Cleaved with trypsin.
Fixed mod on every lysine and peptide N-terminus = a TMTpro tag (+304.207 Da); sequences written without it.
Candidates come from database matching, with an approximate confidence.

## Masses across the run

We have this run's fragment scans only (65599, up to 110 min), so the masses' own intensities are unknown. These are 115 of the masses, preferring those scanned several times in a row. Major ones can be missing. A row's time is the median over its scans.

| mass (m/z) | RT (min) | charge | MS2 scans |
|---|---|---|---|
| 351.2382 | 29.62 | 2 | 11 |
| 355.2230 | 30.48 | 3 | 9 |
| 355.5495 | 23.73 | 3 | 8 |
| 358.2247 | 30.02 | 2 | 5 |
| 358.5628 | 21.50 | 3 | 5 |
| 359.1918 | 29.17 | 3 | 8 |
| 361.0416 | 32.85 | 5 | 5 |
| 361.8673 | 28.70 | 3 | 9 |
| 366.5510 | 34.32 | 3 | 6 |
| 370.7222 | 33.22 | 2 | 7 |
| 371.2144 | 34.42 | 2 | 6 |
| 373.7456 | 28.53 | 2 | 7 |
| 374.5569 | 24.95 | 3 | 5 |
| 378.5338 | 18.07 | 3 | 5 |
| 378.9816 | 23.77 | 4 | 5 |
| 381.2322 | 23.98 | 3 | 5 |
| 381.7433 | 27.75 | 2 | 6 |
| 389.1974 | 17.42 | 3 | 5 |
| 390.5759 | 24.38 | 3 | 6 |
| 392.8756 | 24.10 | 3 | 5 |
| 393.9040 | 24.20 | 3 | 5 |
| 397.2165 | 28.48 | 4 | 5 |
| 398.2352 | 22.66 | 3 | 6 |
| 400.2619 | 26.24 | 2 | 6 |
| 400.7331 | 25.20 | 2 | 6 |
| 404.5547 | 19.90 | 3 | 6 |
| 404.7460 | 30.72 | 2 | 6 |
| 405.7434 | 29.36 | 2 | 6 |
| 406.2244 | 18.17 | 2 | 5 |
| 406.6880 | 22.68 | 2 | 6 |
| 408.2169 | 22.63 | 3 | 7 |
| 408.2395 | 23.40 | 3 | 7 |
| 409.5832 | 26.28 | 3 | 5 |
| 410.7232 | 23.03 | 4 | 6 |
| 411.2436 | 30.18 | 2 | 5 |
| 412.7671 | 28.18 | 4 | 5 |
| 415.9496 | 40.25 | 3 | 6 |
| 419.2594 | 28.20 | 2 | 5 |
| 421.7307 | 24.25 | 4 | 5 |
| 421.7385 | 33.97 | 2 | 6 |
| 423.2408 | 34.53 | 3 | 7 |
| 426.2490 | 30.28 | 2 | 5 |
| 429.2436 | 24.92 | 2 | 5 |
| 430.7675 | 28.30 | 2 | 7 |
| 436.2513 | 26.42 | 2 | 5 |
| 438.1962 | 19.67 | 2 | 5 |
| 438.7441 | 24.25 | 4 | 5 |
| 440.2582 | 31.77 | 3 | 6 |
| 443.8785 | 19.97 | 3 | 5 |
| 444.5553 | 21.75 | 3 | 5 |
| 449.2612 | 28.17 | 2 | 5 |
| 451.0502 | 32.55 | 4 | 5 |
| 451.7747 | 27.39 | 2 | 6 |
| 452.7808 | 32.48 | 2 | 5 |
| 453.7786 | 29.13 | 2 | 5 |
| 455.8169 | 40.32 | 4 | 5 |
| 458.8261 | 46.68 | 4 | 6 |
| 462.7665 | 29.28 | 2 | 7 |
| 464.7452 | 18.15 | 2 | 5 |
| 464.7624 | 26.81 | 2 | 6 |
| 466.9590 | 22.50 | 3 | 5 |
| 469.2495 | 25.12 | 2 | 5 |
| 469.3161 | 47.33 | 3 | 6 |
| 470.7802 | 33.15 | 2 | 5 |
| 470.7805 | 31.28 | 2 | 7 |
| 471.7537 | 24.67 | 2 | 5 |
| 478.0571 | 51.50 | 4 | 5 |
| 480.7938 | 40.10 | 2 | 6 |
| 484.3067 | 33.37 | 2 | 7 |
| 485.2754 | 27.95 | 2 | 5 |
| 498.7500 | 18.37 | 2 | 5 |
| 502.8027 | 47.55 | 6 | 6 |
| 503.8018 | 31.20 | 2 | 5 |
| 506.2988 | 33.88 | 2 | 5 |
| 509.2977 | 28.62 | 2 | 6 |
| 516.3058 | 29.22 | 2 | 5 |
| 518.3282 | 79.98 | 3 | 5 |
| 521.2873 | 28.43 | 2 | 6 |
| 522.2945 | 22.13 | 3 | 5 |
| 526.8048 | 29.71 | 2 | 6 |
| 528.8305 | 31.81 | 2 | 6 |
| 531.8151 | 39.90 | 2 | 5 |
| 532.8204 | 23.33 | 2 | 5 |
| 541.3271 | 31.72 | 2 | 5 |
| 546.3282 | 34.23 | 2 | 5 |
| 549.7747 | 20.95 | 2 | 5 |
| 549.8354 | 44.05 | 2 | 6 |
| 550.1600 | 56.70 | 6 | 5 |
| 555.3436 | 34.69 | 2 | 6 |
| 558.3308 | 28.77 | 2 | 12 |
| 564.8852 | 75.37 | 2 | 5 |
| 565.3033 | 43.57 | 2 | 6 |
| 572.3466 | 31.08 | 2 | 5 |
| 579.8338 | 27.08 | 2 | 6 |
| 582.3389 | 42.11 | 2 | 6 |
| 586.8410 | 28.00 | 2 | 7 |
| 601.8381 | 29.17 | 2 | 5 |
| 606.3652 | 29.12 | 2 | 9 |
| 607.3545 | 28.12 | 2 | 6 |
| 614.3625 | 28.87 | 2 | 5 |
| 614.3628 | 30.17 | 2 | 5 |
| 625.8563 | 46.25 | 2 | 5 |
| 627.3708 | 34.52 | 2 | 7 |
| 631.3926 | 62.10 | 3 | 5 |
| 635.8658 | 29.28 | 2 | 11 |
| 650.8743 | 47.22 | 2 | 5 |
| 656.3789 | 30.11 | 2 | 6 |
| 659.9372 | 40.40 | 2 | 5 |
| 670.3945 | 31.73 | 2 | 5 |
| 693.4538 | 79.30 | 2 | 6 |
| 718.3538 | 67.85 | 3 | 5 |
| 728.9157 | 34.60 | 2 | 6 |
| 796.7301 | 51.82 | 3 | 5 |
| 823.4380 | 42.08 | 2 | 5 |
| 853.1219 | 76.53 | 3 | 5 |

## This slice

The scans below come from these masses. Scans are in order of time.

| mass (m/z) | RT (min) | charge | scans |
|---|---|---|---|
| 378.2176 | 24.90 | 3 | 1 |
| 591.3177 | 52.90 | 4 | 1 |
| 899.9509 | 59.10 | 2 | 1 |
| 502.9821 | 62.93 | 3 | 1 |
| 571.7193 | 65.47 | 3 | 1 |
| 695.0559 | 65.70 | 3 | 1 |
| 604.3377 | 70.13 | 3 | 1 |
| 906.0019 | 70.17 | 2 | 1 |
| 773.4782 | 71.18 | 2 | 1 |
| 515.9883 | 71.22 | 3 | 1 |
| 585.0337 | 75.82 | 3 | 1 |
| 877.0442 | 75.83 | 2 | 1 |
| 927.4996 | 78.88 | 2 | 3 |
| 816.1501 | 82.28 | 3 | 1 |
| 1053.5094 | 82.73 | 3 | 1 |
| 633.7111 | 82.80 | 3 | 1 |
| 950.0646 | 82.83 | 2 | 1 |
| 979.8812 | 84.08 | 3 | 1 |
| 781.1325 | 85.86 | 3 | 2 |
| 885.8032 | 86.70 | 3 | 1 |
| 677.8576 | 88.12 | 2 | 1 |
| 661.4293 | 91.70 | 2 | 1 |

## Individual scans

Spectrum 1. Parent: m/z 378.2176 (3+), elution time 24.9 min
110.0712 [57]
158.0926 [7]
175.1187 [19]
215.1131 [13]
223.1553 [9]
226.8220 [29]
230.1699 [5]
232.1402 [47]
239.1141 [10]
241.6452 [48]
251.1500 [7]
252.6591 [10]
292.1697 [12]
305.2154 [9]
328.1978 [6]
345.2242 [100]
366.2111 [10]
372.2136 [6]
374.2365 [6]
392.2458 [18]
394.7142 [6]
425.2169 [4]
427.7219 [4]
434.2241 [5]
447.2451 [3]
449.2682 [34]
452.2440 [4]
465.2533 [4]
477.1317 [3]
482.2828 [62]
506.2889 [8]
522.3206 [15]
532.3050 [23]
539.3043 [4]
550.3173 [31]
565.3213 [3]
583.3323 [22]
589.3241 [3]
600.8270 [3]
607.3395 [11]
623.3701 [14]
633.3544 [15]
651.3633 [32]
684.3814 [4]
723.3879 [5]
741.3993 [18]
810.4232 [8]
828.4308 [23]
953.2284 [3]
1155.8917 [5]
Fragment annotation: {"y3+": 345.2242, "y4+": 482.2828, "imm H": 110.0712, "y4++": 241.6452, "y2+": 232.1402, "b2+": 449.2682, "b4+": 651.3633, "b3+": 550.3173, "b3-H2O+": 532.3050, "y5+": 583.3323, "y1+": 175.1187, "y7+": 741.3993, "b1+": 392.2458, "b4-H2O+": 633.3544, "a3+": 522.3206, "a4+": 623.3701, "y2-NH3+": 215.1131, "y5++": 292.1697, "internal TH": 239.1141, "cleaved tag": 305.2154, "internal HI-CO": 223.1553, "y1-NH3+": 158.0926, "internal HI": 251.1500, "b5++": 394.7142, "y3-NH3+": 328.1978, "precursor-H2O+++": 372.2136, "y7-H2O+": 723.3879, "y6+": 684.3814, "y4-NH3+": 465.2533, "y5-H2O+": 565.3213}
Candidates, best first:
  SGTTHIGR | almost certain

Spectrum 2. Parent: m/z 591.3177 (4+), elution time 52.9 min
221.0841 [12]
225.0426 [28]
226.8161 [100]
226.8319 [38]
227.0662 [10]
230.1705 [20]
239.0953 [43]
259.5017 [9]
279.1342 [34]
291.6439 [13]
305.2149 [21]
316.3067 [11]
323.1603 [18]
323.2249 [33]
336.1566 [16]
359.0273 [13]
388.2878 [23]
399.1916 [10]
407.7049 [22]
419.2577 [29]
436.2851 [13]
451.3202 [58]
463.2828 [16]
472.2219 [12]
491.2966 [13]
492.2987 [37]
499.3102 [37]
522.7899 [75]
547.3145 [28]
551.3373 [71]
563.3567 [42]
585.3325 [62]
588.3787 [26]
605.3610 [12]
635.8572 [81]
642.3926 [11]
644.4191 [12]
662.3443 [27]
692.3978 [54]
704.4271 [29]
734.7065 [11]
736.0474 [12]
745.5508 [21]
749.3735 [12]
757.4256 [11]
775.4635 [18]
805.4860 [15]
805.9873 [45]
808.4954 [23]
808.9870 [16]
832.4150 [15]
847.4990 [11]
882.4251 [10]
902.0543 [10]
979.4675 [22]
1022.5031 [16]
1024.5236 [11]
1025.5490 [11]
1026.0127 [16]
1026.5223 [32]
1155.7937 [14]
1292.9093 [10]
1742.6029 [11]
Fragment annotation: {"y8++": 635.8572, "y7++": 585.3325, "y1+": 451.3202, "y9++": 692.3978, "y5++": 499.3102, "b1+": 419.2577, "b2+": 547.3145, "b3+": 662.3443, "b6+": 979.4675, "cleaved tag": 305.2149, "b5-H2O+": 832.4150, "b4+": 749.3735}
Candidates, best first:
  NQDSTELTGDINYRK | almost certain

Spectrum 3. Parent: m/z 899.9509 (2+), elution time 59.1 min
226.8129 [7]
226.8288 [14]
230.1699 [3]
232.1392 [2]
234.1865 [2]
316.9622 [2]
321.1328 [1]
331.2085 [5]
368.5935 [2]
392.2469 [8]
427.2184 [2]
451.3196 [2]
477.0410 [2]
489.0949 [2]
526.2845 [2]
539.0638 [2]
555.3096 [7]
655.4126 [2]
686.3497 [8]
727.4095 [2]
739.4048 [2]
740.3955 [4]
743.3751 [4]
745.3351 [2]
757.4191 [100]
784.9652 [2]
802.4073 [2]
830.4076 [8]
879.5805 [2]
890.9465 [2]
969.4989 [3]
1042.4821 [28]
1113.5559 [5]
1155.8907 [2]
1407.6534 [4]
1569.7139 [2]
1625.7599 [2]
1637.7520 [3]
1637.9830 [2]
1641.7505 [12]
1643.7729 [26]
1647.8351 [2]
Fragment annotation: {"y7+": 757.4191, "b7+": 1042.4821, "b1+": 392.2469, "b5+": 830.4076, "b3+": 686.3497, "b2+": 555.3096, "y11+": 1113.5559, "y3+": 331.2085, "y13+": 1407.6534, "b4+": 743.3751, "y7-NH3+": 740.3955, "y9+": 969.4989, "internal PSLE": 427.2184, "y7-H2O+": 739.4048, "a5+": 802.4073, "precursor-H2O++": 890.9465, "internal PSLEV": 526.2845, "y2+": 232.1392}
Candidates, best first:
  SYMGSPDPSLEVGR | almost certain

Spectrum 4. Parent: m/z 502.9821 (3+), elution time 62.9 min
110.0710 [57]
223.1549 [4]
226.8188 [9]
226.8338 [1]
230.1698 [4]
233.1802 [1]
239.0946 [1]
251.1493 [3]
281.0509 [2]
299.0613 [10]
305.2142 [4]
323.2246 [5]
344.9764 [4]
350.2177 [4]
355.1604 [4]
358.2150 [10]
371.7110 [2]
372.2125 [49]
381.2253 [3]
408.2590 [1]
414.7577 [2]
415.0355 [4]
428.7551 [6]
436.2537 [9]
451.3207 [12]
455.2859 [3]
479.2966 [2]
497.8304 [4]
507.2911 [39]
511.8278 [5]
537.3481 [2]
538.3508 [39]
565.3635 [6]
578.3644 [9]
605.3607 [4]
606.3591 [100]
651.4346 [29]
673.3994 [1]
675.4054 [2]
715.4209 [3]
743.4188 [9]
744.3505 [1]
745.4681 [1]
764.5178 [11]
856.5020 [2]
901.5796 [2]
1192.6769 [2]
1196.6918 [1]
Fragment annotation: {"b3+": 606.3591, "imm H": 110.0710, "b4++": 372.2125, "y2+": 538.3508, "b2+": 507.2911, "y3+": 651.4346, "y1+": 451.3207, "y4+": 764.5178, "b1+": 436.2537, "b4+": 743.4188, "a3+": 578.3644, "b5++": 428.7551, "internal HL-CO": 223.1549, "cleaved tag": 305.2142, "internal VHL": 350.2177, "internal HL": 251.1493, "a4+": 715.4209, "y5+": 901.5796, "b5+": 856.5020, "a2+": 479.2966, "a1+": 408.2590}
Candidates, best first:
  MAVHLISK | almost certain

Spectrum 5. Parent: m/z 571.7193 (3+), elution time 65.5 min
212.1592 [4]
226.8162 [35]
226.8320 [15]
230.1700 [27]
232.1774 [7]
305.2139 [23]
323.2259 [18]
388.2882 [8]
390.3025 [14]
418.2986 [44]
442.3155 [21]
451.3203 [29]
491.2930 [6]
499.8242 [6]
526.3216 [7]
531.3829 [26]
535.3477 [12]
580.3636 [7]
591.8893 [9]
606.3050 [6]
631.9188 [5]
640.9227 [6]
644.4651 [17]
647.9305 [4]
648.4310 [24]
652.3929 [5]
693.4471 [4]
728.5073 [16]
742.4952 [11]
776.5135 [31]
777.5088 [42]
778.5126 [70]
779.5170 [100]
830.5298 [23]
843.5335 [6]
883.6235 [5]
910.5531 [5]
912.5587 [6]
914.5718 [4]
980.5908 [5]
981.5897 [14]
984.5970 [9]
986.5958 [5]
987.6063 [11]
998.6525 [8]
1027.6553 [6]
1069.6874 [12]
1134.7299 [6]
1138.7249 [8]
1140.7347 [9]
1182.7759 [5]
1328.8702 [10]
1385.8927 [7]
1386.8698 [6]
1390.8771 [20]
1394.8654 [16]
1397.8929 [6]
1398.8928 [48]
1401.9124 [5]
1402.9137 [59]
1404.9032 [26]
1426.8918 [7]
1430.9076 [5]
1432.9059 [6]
Fragment annotation: {"b1+": 418.2986, "y1+": 451.3203, "b2+": 531.3829, "y6++": 648.4310, "cleaved tag": 305.2139, "b5+": 830.5298, "y2++": 442.3155, "b3+": 644.4651, "a1+": 390.3025, "y4++": 535.3477, "y4+": 1069.6874, "y5++": 591.8893, "y5+": 1182.7759, "y2+": 883.6235, "b6++": 631.9188}
Candidates, best first:
  ILLDAKK | highly likely
  ILLADKK | less likely
Two adjacent residues could be the other way round.

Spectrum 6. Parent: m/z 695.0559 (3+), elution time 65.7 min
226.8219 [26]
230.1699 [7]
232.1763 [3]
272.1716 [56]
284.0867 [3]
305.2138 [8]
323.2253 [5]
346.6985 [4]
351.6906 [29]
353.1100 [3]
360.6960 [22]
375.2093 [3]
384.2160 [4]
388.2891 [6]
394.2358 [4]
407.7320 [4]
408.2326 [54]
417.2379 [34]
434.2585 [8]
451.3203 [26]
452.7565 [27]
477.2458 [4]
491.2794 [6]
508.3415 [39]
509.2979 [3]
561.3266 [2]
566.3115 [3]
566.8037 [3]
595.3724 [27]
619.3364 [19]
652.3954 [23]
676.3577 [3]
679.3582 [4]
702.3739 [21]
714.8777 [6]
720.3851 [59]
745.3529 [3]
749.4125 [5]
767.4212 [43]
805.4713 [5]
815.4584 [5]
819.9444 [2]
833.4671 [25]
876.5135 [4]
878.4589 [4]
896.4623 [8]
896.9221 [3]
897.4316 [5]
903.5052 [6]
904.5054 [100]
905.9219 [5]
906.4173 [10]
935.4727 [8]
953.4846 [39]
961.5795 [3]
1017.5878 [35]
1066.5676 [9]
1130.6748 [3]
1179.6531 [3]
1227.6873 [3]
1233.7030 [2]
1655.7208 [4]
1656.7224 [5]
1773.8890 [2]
Fragment annotation: {"b6+": 904.5054, "b4+": 720.3851, "y5+": 767.4212, "y2+": 508.3415, "y7+": 953.4846, "b7+": 1017.5878, "y3+": 595.3724, "y1+": 451.3203, "b5+": 833.4671, "y4+": 652.3954, "b4-H2O+": 702.3739, "b3+": 619.3364, "y8+": 1066.5676, "y7-H2O+": 935.4727, "y6+": 896.4623, "cleaved tag": 305.2138, "b1+": 434.2585, "b2+": 491.2794, "a5+": 805.4713, "y5-H2O+": 749.4125, "b5-H2O+": 815.4584, "y7++": 477.2458, "y6-H2O+": 878.4589, "y5++": 384.2160, "a6+": 876.5135, "y5-H2O++": 375.2093, "b8+": 1130.6748, "y9+": 1179.6531}
Candidates, best first:
  EGQTLAIIGEN[+0.9840]GSGK | almost certain

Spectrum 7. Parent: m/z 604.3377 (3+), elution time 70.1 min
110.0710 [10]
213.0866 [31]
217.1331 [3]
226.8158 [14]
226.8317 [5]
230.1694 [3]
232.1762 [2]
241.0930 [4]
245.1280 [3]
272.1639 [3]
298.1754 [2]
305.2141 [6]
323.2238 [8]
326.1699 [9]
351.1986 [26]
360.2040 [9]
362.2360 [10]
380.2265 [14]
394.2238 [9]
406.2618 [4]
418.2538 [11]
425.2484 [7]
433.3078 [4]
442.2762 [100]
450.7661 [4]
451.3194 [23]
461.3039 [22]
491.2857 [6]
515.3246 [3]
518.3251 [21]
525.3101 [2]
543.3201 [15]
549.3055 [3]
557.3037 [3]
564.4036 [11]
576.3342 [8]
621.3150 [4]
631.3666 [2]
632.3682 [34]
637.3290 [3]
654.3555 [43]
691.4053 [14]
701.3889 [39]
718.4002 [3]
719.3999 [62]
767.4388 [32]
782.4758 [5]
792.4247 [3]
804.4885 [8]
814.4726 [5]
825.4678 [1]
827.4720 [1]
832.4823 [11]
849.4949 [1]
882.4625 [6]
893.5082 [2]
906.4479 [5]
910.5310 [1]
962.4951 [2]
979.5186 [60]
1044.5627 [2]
Fragment annotation: {"y4+": 442.2762, "b5+": 719.3999, "y9+": 979.5186, "y6+": 654.3555, "b5-H2O+": 701.3889, "b4+": 632.3682, "y7+": 767.4388, "internal PD": 213.0866, "b2+": 461.3039, "b3+": 518.3251, "a5+": 691.4053, "b6+": 832.4823, "b1+": 362.2360, "internal IPD": 326.1699, "a6+": 804.4885, "y4-NH3+": 425.2484, "y8+": 882.4625, "cleaved tag": 305.2141, "b6-H2O+": 814.4726, "a2+": 433.3078, "y5+": 557.3037, "y6-NH3+": 637.3290, "internal SIP": 298.1754, "b8+": 1044.5627, "y9-NH3+": 962.4951}
Candidates, best first:
  GVGNSIPDIPDPVAR | almost certain

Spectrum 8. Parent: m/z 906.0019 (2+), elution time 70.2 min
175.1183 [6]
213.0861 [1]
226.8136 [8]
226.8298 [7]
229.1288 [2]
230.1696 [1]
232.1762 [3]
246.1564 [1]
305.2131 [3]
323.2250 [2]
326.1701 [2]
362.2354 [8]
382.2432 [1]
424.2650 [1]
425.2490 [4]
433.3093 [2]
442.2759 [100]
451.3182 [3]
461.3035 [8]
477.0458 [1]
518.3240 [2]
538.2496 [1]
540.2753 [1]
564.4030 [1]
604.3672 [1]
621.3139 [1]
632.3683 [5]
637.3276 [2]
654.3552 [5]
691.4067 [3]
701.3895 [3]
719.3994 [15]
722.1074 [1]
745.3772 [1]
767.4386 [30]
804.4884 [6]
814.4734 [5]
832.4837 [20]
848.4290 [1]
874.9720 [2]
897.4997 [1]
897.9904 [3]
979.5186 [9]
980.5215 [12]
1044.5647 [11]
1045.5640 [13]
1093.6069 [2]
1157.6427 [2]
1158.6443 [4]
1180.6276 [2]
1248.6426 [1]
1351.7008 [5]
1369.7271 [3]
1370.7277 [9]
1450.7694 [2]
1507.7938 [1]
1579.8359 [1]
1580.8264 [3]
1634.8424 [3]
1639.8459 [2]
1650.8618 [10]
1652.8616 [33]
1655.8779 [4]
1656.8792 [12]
The same neutral mass as scan 7, at another charge and at about the same time. Recurring here: scan 7's b4+, b5+, b6+, b8+, y4+, y6+, y7+ and y9+.
Fragment annotation: {"y4+": 442.2759, "y7+": 767.4386, "b6+": 832.4837, "b5+": 719.3994, "b8+ M+1": 1045.5640, "b8+": 1044.5647, "y9+": 979.5186, "b1+": 362.2354, "b2+": 461.3035, "y1+": 175.1183, "a6+": 804.4884, "b6-H2O+": 814.4734, "y6+": 654.3552, "b4+": 632.3683, "y4-NH3+": 425.2490, "a5+": 691.4067, "cleaved tag": 305.2131, "b5-H2O+": 701.3895, "b11+": 1369.7271, "b3+": 518.3240, "b9+": 1157.6427, "internal IPD": 326.1701, "y6-NH3+": 637.3276, "a2+": 433.3093, "y2-NH3+": 229.1288, "y5-NH3+": 540.2753, "y4-H2O+": 424.2650, "y2+": 246.1564, "internal PD": 213.0861, "internal PDIPD": 538.2496}
Candidates, best first:
  GVGNSIPDIPDPVAR | almost certain

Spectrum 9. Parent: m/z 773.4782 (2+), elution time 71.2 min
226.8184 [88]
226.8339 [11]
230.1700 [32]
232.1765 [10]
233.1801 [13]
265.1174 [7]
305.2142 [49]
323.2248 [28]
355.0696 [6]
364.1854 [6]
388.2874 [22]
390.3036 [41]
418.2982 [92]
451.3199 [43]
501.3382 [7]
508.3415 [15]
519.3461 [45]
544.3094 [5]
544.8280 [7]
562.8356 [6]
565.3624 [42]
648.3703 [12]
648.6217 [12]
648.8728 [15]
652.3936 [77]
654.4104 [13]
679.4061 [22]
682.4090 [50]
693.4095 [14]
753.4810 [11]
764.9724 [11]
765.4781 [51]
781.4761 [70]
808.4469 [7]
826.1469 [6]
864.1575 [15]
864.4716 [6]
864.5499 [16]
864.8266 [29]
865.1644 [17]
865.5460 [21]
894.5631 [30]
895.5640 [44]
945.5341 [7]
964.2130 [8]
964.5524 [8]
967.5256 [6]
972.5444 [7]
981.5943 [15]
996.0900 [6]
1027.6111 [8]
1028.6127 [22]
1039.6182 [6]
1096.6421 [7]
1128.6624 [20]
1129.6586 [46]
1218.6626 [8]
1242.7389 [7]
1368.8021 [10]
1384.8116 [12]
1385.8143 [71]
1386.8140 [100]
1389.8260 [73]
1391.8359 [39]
Fragment annotation: {"b1+": 418.2982, "y4+": 652.3936, "b4+": 781.4761, "y5+": 765.4781, "b3+": 682.4090, "cleaved tag": 305.2142, "b2+": 519.3461, "y1+": 451.3199, "y3+": 565.3624, "a1+": 390.3036, "b5+": 894.5631, "y8+": 1128.6624, "y6+": 864.5499, "y2+": 508.3415, "b6+": 981.5943, "a3+": 654.4104, "precursor-NH3++": 764.9724, "a4+": 753.4810, "y7+": 1027.6111, "internal TY": 265.1174, "b2-H2O+": 501.3382, "internal TYV": 364.1854}
Candidates, best first:
  ITYVISGGK | almost certain

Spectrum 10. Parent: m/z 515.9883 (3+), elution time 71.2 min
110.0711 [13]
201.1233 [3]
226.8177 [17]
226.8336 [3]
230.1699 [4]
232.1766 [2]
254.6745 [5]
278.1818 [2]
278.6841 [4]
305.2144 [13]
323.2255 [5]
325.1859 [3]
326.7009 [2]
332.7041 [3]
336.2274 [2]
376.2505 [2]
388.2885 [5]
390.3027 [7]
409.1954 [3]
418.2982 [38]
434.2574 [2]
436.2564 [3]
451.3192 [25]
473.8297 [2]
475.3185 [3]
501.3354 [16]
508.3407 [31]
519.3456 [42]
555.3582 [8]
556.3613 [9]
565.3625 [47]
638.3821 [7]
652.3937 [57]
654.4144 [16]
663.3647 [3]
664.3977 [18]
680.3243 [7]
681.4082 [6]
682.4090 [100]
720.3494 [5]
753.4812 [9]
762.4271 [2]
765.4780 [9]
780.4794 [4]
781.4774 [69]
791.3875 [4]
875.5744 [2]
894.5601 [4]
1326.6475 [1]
The same neutral mass as scan 9, at another charge and at about the same time. The peaks in common include scan 9's b3+, b4+, b5+, y1+, y2+, y3+, y4+ and y5+.
Fragment annotation: {"b3+": 682.4090, "b4+": 781.4774, "y4+": 652.3937, "y3+": 565.3625, "b2+": 519.3456, "b1+": 418.2982, "y2+": 508.3407, "y1+": 451.3192, "b3-H2O+": 664.3977, "b2-H2O+": 501.3354, "a3+": 654.4144, "cleaved tag": 305.2144, "a4+": 753.4812, "y5+": 765.4780, "a1+": 390.3027, "y2++": 254.6745, "b5+": 894.5601, "internal IS": 201.1233, "y4++": 326.7009}
Candidates, best first:
  ITYVISGGK | almost certain

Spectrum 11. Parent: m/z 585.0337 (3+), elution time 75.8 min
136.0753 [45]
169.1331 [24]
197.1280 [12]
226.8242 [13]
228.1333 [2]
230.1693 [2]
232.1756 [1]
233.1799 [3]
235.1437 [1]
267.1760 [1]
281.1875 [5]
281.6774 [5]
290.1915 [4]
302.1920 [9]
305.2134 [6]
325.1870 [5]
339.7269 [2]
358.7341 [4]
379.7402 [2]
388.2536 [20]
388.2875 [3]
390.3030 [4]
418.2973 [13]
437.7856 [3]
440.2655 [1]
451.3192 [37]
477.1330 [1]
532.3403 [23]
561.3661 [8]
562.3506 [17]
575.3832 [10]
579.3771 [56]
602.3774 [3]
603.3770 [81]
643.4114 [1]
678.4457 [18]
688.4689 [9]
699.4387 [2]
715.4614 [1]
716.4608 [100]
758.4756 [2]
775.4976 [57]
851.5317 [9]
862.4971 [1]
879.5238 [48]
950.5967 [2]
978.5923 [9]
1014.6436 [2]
Fragment annotation: {"b4+": 716.4608, "b3+": 603.3770, "y4+": 775.4976, "y2+": 579.3771, "b5+": 879.5238, "imm Y": 136.0753, "y1+": 451.3192, "internal VP-CO": 169.1331, "b2+": 532.3403, "y4++": 388.2536, "y3+": 678.4457, "y2-NH3+": 562.3506, "b1+": 418.2973, "internal VP": 197.1280, "a3+": 575.3832, "b6+": 978.5923, "a5+": 851.5317, "a4+": 688.4689, "y2-H2O+": 561.3661, "cleaved tag": 305.2134, "internal PVQ": 325.1870, "y2-NH3++": 281.6774, "a1+": 390.3030, "y2++": 290.1915, "y5++": 437.7856, "y4-NH3+": 758.4756, "y3++": 339.7269, "y4-NH3++": 379.7402, "b4-NH3+": 699.4387, "a6+": 950.5967, "internal VQ": 228.1333, "b5-NH3+": 862.4971}
Candidates, best first:
  INALYVPVQK | almost certain

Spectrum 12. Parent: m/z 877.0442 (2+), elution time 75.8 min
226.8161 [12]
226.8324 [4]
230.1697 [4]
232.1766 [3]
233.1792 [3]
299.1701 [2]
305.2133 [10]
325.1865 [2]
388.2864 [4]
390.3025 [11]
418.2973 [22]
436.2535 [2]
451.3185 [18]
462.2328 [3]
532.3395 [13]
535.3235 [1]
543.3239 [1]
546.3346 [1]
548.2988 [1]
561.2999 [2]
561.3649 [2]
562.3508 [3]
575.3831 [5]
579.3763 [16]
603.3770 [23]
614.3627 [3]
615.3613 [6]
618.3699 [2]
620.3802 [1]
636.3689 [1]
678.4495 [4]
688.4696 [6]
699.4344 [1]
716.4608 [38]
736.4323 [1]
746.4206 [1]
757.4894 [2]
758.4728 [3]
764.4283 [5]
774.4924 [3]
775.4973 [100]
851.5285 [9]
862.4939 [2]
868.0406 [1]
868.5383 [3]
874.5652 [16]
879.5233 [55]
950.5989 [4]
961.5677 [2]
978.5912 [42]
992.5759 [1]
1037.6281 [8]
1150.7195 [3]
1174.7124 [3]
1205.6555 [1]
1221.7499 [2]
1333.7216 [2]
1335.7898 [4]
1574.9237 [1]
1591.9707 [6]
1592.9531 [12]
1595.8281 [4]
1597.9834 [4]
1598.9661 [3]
The same neutral mass as scan 11, at another charge and at about the same time. Shared peaks include scan 11's b3+, b4+, b5+, b6+, y1+, y2+, y3+ and y4+.
Fragment annotation: {"y4+": 775.4973, "b5+": 879.5233, "b6+": 978.5912, "b4+": 716.4608, "b3+": 603.3770, "b1+": 418.2973, "y1+": 451.3185, "y2+": 579.3763, "y5+": 874.5652, "b2+": 532.3395, "a1+": 390.3025, "cleaved tag": 305.2133, "a5+": 851.5285, "y6+": 1037.6281, "a4+": 688.4696, "a3+": 575.3831, "y9+": 1335.7898, "y3+": 678.4495, "a6+": 950.5989, "y2-NH3+": 562.3508, "precursor-NH3++": 868.5383, "b8+": 1174.7124, "internal NALY": 462.2328, "y7+": 1150.7195, "y4-NH3+": 758.4728, "y2-H2O+": 561.3649, "internal NAL": 299.1701, "b6-NH3+": 961.5677, "internal PVQ": 325.1865, "b5-NH3+": 862.4939, "y8+": 1221.7499, "y4-H2O+": 757.4894, "precursor-H2O++": 868.0406, "b4-NH3+": 699.4344}
Candidates, best first:
  INALYVPVQK | almost certain

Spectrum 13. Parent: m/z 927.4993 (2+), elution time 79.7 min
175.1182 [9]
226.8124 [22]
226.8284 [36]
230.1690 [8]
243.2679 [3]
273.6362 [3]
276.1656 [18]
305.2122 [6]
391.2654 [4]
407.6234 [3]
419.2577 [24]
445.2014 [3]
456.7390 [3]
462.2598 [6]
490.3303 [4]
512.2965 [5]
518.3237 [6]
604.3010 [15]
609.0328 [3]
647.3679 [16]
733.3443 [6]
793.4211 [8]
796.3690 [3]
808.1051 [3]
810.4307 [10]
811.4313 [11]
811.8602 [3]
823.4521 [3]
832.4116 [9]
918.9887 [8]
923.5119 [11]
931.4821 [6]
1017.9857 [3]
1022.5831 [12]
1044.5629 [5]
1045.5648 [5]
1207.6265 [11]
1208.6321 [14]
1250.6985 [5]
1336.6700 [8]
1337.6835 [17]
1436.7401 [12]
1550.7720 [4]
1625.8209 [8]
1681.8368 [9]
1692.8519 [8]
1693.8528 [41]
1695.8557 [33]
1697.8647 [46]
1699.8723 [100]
Fragment annotation: {"b1+": 419.2577, "y2+": 276.1656, "b3+": 647.3679, "y6+": 604.3010, "y11+ M+1": 1208.6321, "b6+": 1022.5831, "b5+": 923.5119, "y11+": 1207.6265, "b4+": 810.4307, "y8+": 832.4116, "y1+": 175.1182, "precursor-NH3++": 918.9887, "y12+": 1336.6700, "y9+": 931.4821, "cleaved tag": 305.2122, "b2+": 518.3237, "y7+": 733.3443, "y10+ M+1": 1045.5648, "b8+": 1250.6985, "y10+": 1044.5629, "a2+": 490.3303, "a1+": 391.2654, "y4-NH3+": 445.2014}
Candidates, best first:
  NVEYLVVEAAGETR | almost certain

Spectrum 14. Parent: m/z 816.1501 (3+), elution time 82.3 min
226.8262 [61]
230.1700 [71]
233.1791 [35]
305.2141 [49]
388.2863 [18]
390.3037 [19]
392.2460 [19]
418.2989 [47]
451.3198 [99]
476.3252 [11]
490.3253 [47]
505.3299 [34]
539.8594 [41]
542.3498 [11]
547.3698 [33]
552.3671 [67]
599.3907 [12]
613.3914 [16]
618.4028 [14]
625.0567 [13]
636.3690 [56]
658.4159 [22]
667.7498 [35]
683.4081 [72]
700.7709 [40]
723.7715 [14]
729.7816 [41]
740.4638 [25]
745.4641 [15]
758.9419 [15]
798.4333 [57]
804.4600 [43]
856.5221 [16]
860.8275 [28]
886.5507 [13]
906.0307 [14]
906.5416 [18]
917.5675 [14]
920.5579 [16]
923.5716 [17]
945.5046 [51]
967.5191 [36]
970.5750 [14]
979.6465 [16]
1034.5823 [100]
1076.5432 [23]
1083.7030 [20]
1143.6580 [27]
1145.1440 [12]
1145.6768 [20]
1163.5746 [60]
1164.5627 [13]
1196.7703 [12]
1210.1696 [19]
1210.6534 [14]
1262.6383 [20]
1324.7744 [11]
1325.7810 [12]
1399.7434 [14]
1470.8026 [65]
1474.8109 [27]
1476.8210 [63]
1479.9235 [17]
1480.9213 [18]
Fragment annotation: {"y1+": 451.3198, "b3+": 636.3690, "cleaved tag": 305.2141, "b5+": 804.4600, "b6+": 967.5191, "b2+": 505.3299, "y7++": 740.4638, "y4+": 1083.7030, "b1+": 392.2460, "y7+ M+1": 1480.9213, "y7+": 1479.9235, "y10++": 906.0307, "y5+": 1196.7703, "y4++": 542.3498}
Candidates, best first:
  SIMPAYPWLAEKK | almost certain

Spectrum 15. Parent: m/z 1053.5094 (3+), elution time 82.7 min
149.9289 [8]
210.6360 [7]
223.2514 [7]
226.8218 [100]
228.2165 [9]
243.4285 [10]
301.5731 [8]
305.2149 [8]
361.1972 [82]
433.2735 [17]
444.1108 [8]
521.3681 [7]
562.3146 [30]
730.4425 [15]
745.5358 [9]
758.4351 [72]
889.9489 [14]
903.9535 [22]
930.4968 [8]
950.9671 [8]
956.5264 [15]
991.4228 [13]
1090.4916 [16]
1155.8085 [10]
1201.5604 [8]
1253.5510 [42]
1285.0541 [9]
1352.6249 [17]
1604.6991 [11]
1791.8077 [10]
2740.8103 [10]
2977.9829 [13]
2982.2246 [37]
Fragment annotation: {"y2+": 361.1972, "b4+": 758.4351, "y10+": 1253.5510, "b2+": 562.3146, "b13++": 903.9535, "b1+": 433.2735, "y11+": 1352.6249, "y9+": 1090.4916, "a4+": 730.4425, "b6+": 956.5264, "y8+": 991.4228, "y13+": 1604.6991, "cleaved tag": 305.2149}
Candidates, best first:
  QEPVPTPESVWDHVYVNSENADWR | highly likely

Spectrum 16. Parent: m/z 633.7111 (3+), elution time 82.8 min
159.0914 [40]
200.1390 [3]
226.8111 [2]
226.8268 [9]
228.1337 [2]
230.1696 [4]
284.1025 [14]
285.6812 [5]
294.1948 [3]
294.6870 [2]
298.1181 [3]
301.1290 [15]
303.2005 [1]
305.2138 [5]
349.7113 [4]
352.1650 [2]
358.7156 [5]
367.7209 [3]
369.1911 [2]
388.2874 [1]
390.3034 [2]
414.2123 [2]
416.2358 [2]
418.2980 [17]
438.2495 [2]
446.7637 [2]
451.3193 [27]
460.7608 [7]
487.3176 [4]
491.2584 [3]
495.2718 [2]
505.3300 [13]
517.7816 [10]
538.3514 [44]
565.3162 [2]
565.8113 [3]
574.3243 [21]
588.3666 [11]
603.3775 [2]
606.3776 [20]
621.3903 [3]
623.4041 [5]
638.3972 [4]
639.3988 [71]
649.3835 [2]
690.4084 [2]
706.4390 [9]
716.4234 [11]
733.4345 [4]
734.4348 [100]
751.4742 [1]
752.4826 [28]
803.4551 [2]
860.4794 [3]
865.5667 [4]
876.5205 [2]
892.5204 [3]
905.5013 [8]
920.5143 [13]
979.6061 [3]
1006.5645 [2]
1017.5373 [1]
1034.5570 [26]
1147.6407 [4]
Fragment annotation: {"b4+": 734.4348, "y3+": 639.3988, "y2+": 538.3514, "imm W": 159.0914, "y4+": 752.4826, "y1+": 451.3193, "b6+": 1034.5570, "b3+": 606.3776, "b1+": 418.2980, "internal WN": 301.1290, "b2+": 505.3300, "b5+": 920.5143, "b3-H2O+": 588.3666, "b4-H2O+": 716.4234, "a4+": 706.4390, "cleaved tag": 305.2138, "b2-H2O+": 487.3176, "y5+": 865.5667, "b7+": 1147.6407, "a5+": 892.5204, "internal NL-CO": 200.1390, "y3-H2O+": 621.3903, "y6+": 979.6061, "internal WNL": 414.2123, "internal NL": 228.1337, "a1+": 390.3034, "a6+": 1006.5645, "b6-NH3+": 1017.5373}
Candidates, best first:
  LSTQWNLLTSK | almost certain

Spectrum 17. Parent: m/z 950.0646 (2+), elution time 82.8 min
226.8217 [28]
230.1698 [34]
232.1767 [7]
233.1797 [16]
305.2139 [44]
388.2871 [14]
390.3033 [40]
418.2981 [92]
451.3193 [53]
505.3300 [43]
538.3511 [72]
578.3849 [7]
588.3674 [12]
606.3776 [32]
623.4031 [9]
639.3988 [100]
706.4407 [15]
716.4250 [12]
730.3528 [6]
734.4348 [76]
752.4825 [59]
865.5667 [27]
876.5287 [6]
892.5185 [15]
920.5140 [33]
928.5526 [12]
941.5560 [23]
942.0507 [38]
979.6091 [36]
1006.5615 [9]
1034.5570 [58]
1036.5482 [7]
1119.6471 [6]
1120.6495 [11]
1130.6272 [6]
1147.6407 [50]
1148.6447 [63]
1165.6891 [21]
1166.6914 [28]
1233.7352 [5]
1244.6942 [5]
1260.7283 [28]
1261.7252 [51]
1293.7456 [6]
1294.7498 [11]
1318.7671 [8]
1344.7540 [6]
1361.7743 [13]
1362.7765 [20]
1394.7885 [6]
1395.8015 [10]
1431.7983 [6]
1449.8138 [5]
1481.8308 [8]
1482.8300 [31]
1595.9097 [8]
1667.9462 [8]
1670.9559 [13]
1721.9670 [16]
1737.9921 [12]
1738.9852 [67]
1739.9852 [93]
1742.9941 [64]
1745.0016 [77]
Same neutral mass as scan 16, at another charge and at about the same time. Shared peaks include scan 16's b6+, b7+, y1+, y2+, y3+, y4+, y5+ and y6+.
Fragment annotation: {"y3+": 639.3988, "b1+": 418.2981, "b4+": 734.4348, "y2+": 538.3511, "b7+ M+1": 1148.6447, "y4+": 752.4825, "b6+": 1034.5570, "y1+": 451.3193, "b7+": 1147.6407, "cleaved tag": 305.2139, "b2+": 505.3300, "a1+": 390.3033, "precursor-NH3++ M+1": 942.0507, "y6+": 979.6091, "b5+": 920.5140, "b3+": 606.3776, "y7+ M+1": 1166.6914, "b8+": 1260.7283, "y5+": 865.5667, "precursor-NH3++": 941.5560, "y7+": 1165.6891, "b9+ M+1": 1362.7765, "a5+": 892.5185, "a4+": 706.4407, "b9+": 1361.7743, "b4-H2O+": 716.4250, "b3-H2O+": 588.3674, "y9+ M+1": 1395.8015, "a6+": 1006.5615, "y10+": 1481.8308, "a3+": 578.3849, "y8+": 1293.7456, "a7+": 1119.6471, "y9+": 1394.7885, "b9-NH3+": 1344.7540}
Candidates, best first:
  LSTQWNLLTSK | almost certain

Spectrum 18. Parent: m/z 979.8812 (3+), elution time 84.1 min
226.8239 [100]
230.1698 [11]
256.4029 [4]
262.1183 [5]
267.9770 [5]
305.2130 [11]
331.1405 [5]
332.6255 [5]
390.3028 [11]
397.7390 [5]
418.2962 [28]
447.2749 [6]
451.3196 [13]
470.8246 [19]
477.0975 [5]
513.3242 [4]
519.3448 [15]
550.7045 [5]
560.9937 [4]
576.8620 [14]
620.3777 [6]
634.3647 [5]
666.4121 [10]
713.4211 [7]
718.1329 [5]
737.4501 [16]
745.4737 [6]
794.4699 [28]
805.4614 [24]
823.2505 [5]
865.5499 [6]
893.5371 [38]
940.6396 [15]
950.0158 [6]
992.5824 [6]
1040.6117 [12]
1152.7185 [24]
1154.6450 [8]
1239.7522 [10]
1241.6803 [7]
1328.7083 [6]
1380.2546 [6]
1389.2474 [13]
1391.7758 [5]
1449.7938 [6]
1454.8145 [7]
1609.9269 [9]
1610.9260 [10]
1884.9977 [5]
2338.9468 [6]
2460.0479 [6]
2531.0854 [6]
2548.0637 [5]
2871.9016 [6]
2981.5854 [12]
Fragment annotation: {"b6+": 893.5371, "b5+": 794.4699, "b1+": 418.2962, "y9++": 805.4614, "y5+": 1152.7185, "y3++": 470.8246, "b4+": 737.4501, "y3+": 940.6396, "b2+": 519.3448, "y5++": 576.8620, "y1+": 451.3196, "b7+": 1040.6117, "cleaved tag": 305.2130, "a1+": 390.3028, "b3+": 666.4121, "y6+": 1239.7522, "y9+ M+1": 1610.9260, "y9+": 1609.9269, "b8+": 1154.6450, "y7++": 713.4211, "b9+": 1241.6803, "y6++": 620.3777, "b10+": 1328.7083, "internal FN": 262.1183}
Candidates, best first:
  ITFAGVFNSSPSWSPDGKK | almost certain

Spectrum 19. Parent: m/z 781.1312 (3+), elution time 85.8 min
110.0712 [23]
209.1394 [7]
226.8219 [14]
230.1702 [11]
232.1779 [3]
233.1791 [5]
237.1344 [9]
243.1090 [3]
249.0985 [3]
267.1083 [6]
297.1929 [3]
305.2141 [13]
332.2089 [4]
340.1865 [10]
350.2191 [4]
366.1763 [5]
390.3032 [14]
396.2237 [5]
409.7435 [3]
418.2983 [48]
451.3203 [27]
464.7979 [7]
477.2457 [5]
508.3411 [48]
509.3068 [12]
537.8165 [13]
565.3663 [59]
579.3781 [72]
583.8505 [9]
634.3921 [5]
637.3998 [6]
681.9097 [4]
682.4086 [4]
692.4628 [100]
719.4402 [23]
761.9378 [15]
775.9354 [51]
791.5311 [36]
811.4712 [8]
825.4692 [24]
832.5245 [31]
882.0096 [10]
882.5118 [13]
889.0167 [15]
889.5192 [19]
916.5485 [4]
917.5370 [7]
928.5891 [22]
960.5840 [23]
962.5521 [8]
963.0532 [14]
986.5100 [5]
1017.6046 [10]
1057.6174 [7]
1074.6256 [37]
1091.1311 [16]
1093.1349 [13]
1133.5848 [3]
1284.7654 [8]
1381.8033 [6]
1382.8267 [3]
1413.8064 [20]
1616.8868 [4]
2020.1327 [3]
Fragment annotation: {"y4+": 692.4628, "y3+": 579.3781, "b2+": 565.3663, "b12++": 775.9354, "y2+": 508.3411, "b1+": 418.2983, "b8+": 1074.6256, "y5+": 791.5311, "b5+": 832.5245, "y1+": 451.3203, "b13++": 825.4692, "b4+": 719.4402, "b6+": 960.5840, "imm H": 110.0712, "y6+": 928.5891, "b11+": 1413.8064, "y15++ M+1": 889.5192, "y15++": 889.0167, "a1+": 390.3032, "y16++ M+1": 963.0532, "cleaved tag": 305.2141, "b14++ M+1": 882.5118, "b14++": 882.0096, "b7+": 1017.6046, "internal PLE": 340.1865, "internal HV": 237.1344, "y16++": 962.5521, "b10+": 1284.7654, "b15++": 917.5370, "internal HV-CO": 209.1394, "y6++": 464.7979, "internal EH": 267.1083, "y11+": 1381.8033, "internal PGIQ": 396.2237, "internal EHV": 366.1763, "internal PLEH": 477.2457, "y9++": 634.3921, "y11-H2O++": 682.4086, "internal HVI": 350.2191, "internal QGG": 243.1090, "internal EH-H2O": 249.0985}
Candidates, best first:
  IFPGIQGGPLEHVIAGK | almost certain

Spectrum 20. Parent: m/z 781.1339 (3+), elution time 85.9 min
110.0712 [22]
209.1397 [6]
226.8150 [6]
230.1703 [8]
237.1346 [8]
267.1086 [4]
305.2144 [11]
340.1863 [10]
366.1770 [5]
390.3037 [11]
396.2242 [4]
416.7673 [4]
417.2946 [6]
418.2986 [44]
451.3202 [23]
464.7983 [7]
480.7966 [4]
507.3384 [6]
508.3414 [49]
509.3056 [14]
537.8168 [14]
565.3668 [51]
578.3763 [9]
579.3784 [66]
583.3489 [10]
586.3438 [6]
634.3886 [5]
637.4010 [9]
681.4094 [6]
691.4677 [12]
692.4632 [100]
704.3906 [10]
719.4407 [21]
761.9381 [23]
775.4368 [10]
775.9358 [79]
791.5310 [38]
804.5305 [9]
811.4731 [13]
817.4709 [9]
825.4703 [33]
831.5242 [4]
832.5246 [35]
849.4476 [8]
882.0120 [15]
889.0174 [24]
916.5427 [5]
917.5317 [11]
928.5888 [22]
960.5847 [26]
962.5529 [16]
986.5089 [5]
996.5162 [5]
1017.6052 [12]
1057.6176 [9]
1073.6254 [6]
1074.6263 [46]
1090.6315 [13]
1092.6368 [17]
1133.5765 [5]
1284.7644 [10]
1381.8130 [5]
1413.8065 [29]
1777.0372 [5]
The same precursor as scan 19 and at about the same time. Shared peaks include scan 19's y4+, y5+, y6+, y6++, y9++, y11+, y15++ and y16++.
Fragment annotation: {"y4+": 692.4632, "b12++": 775.9358, "y3+": 579.3784, "b2+": 565.3668, "y2+": 508.3414, "b8+": 1074.6263, "b1+": 418.2986, "y5+": 791.5310, "b5+": 832.5246, "b13++": 825.4703, "b11+": 1413.8065, "b6+": 960.5847, "y15++": 889.0174, "y1+": 451.3202, "y6+": 928.5888, "imm H": 110.0712, "b4+": 719.4407, "y16++": 962.5529, "b14++": 882.0120, "b7+": 1017.6052, "a1+": 390.3037, "cleaved tag": 305.2144, "b15++": 917.5317, "b10+": 1284.7644, "internal PLE": 340.1863, "a5+": 804.5305, "internal HV": 237.1346, "y6++": 464.7983, "internal HV-CO": 209.1397, "internal EHV": 366.1770, "y11+": 1381.8130, "y9++": 634.3886, "y15+": 1777.0372, "internal PGIQ": 396.2242, "internal EH": 267.1086}
Candidates, best first:
  IFPGIQGGPLEHVIAGK | almost certain

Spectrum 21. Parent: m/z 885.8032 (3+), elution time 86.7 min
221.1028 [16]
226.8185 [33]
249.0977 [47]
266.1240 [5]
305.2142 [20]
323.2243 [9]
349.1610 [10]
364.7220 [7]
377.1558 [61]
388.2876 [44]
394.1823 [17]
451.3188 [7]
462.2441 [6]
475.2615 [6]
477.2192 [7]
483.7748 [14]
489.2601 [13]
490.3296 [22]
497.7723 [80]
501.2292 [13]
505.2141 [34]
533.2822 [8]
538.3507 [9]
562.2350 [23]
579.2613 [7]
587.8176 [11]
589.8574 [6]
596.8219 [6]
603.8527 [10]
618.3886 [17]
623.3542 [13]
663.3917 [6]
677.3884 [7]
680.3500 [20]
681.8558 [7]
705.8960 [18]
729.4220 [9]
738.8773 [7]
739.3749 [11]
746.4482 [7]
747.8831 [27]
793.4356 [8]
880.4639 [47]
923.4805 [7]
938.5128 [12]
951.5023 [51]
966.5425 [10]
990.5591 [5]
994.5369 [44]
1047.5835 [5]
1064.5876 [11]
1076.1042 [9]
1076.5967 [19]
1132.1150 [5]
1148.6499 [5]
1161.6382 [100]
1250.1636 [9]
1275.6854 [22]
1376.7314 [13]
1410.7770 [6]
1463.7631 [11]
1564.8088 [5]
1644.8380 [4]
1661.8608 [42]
Fragment annotation: no ion series assigned
Candidates, best first: no peptide assigned

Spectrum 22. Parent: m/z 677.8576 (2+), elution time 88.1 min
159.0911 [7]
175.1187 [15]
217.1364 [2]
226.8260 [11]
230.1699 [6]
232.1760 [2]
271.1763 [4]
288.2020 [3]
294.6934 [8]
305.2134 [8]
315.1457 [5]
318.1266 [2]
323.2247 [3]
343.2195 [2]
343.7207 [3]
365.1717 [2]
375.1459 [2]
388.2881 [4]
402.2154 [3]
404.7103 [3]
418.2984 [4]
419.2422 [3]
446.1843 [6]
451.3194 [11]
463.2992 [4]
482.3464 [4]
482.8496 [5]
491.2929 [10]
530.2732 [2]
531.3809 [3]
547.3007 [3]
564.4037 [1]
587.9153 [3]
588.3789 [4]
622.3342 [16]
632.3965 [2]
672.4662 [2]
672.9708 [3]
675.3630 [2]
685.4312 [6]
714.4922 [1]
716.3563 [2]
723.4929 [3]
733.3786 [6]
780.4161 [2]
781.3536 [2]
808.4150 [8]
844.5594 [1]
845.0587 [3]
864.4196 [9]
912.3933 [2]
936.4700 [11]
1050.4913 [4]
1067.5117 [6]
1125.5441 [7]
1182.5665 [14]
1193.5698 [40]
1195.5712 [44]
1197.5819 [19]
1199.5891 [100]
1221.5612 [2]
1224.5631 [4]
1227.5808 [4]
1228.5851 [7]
Fragment annotation: {"b2+": 622.3342, "y1+": 175.1187, "b4+": 936.4700, "b1+": 491.2929, "y6+": 864.4196, "cleaved tag": 305.2134, "b3+": 808.4150, "imm W": 159.0911, "internal MWQ": 446.1843, "y5+": 733.3786, "b5+": 1067.5117, "a1+": 463.2992, "b5-NH3+": 1050.4913, "y2-NH3+": 271.1763, "y3-NH3+": 402.2154, "y4+": 547.3007, "y3+": 419.2422, "y2+": 288.2020, "y5-NH3+": 716.3563, "y4-NH3+": 530.2732, "a3+": 780.4161}
Candidates, best first:
  WMWQMLR | almost certain

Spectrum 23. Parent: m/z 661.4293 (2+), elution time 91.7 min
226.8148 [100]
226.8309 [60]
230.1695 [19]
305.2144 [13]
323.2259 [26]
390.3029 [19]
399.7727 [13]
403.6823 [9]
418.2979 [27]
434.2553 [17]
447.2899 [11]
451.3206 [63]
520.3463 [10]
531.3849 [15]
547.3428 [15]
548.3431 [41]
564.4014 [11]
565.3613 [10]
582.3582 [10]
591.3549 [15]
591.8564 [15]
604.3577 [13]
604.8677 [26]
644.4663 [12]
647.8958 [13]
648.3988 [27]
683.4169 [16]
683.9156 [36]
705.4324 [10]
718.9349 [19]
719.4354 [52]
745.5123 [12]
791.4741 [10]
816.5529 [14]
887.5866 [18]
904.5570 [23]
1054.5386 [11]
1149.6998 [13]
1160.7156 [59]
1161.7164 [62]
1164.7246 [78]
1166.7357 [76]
Fragment annotation: {"b1+": 418.2979, "y8+": 904.5570, "a1+": 390.3029, "b6+": 887.5866, "b2+": 531.3849, "b5+": 816.5529, "cleaved tag": 305.2144, "b3+": 644.4663, "b4+": 745.5123, "y7+": 791.4741}
Candidates, best first:
  LLLTAALFR | highly likely

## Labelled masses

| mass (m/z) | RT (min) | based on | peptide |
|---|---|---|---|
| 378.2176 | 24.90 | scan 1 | SGTTHIGR |
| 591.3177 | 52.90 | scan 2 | NQDSTELTGDINYRK |
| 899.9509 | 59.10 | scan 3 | SYMGSPDPSLEVGR |
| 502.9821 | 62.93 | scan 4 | MAVHLISK |
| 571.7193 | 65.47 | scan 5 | ILLDAKK |
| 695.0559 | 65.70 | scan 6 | EGQTLAIIGEN[+0.9840]GSGK |
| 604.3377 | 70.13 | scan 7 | GVGNSIPDIPDPVAR |
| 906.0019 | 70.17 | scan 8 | GVGNSIPDIPDPVAR |
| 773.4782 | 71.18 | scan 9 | ITYVISGGK |
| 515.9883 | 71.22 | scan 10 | ITYVISGGK |
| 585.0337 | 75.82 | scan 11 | INALYVPVQK |
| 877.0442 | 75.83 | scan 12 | INALYVPVQK |
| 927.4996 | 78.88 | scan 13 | NVEYLVVEAAGETR |
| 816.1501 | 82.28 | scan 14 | SIMPAYPWLAEKK |
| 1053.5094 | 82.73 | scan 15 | QEPVPTPESVWDHVYVNSENADWR |
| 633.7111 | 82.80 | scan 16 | LSTQWNLLTSK |
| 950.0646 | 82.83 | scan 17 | LSTQWNLLTSK |
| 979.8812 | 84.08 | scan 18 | ITFAGVFNSSPSWSPDGKK |
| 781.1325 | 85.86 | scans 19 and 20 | IFPGIQGGPLEHVIAGK |
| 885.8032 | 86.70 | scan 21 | unassigned |
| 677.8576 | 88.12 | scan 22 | WMWQMLR |
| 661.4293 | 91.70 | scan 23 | LLLTAALFR |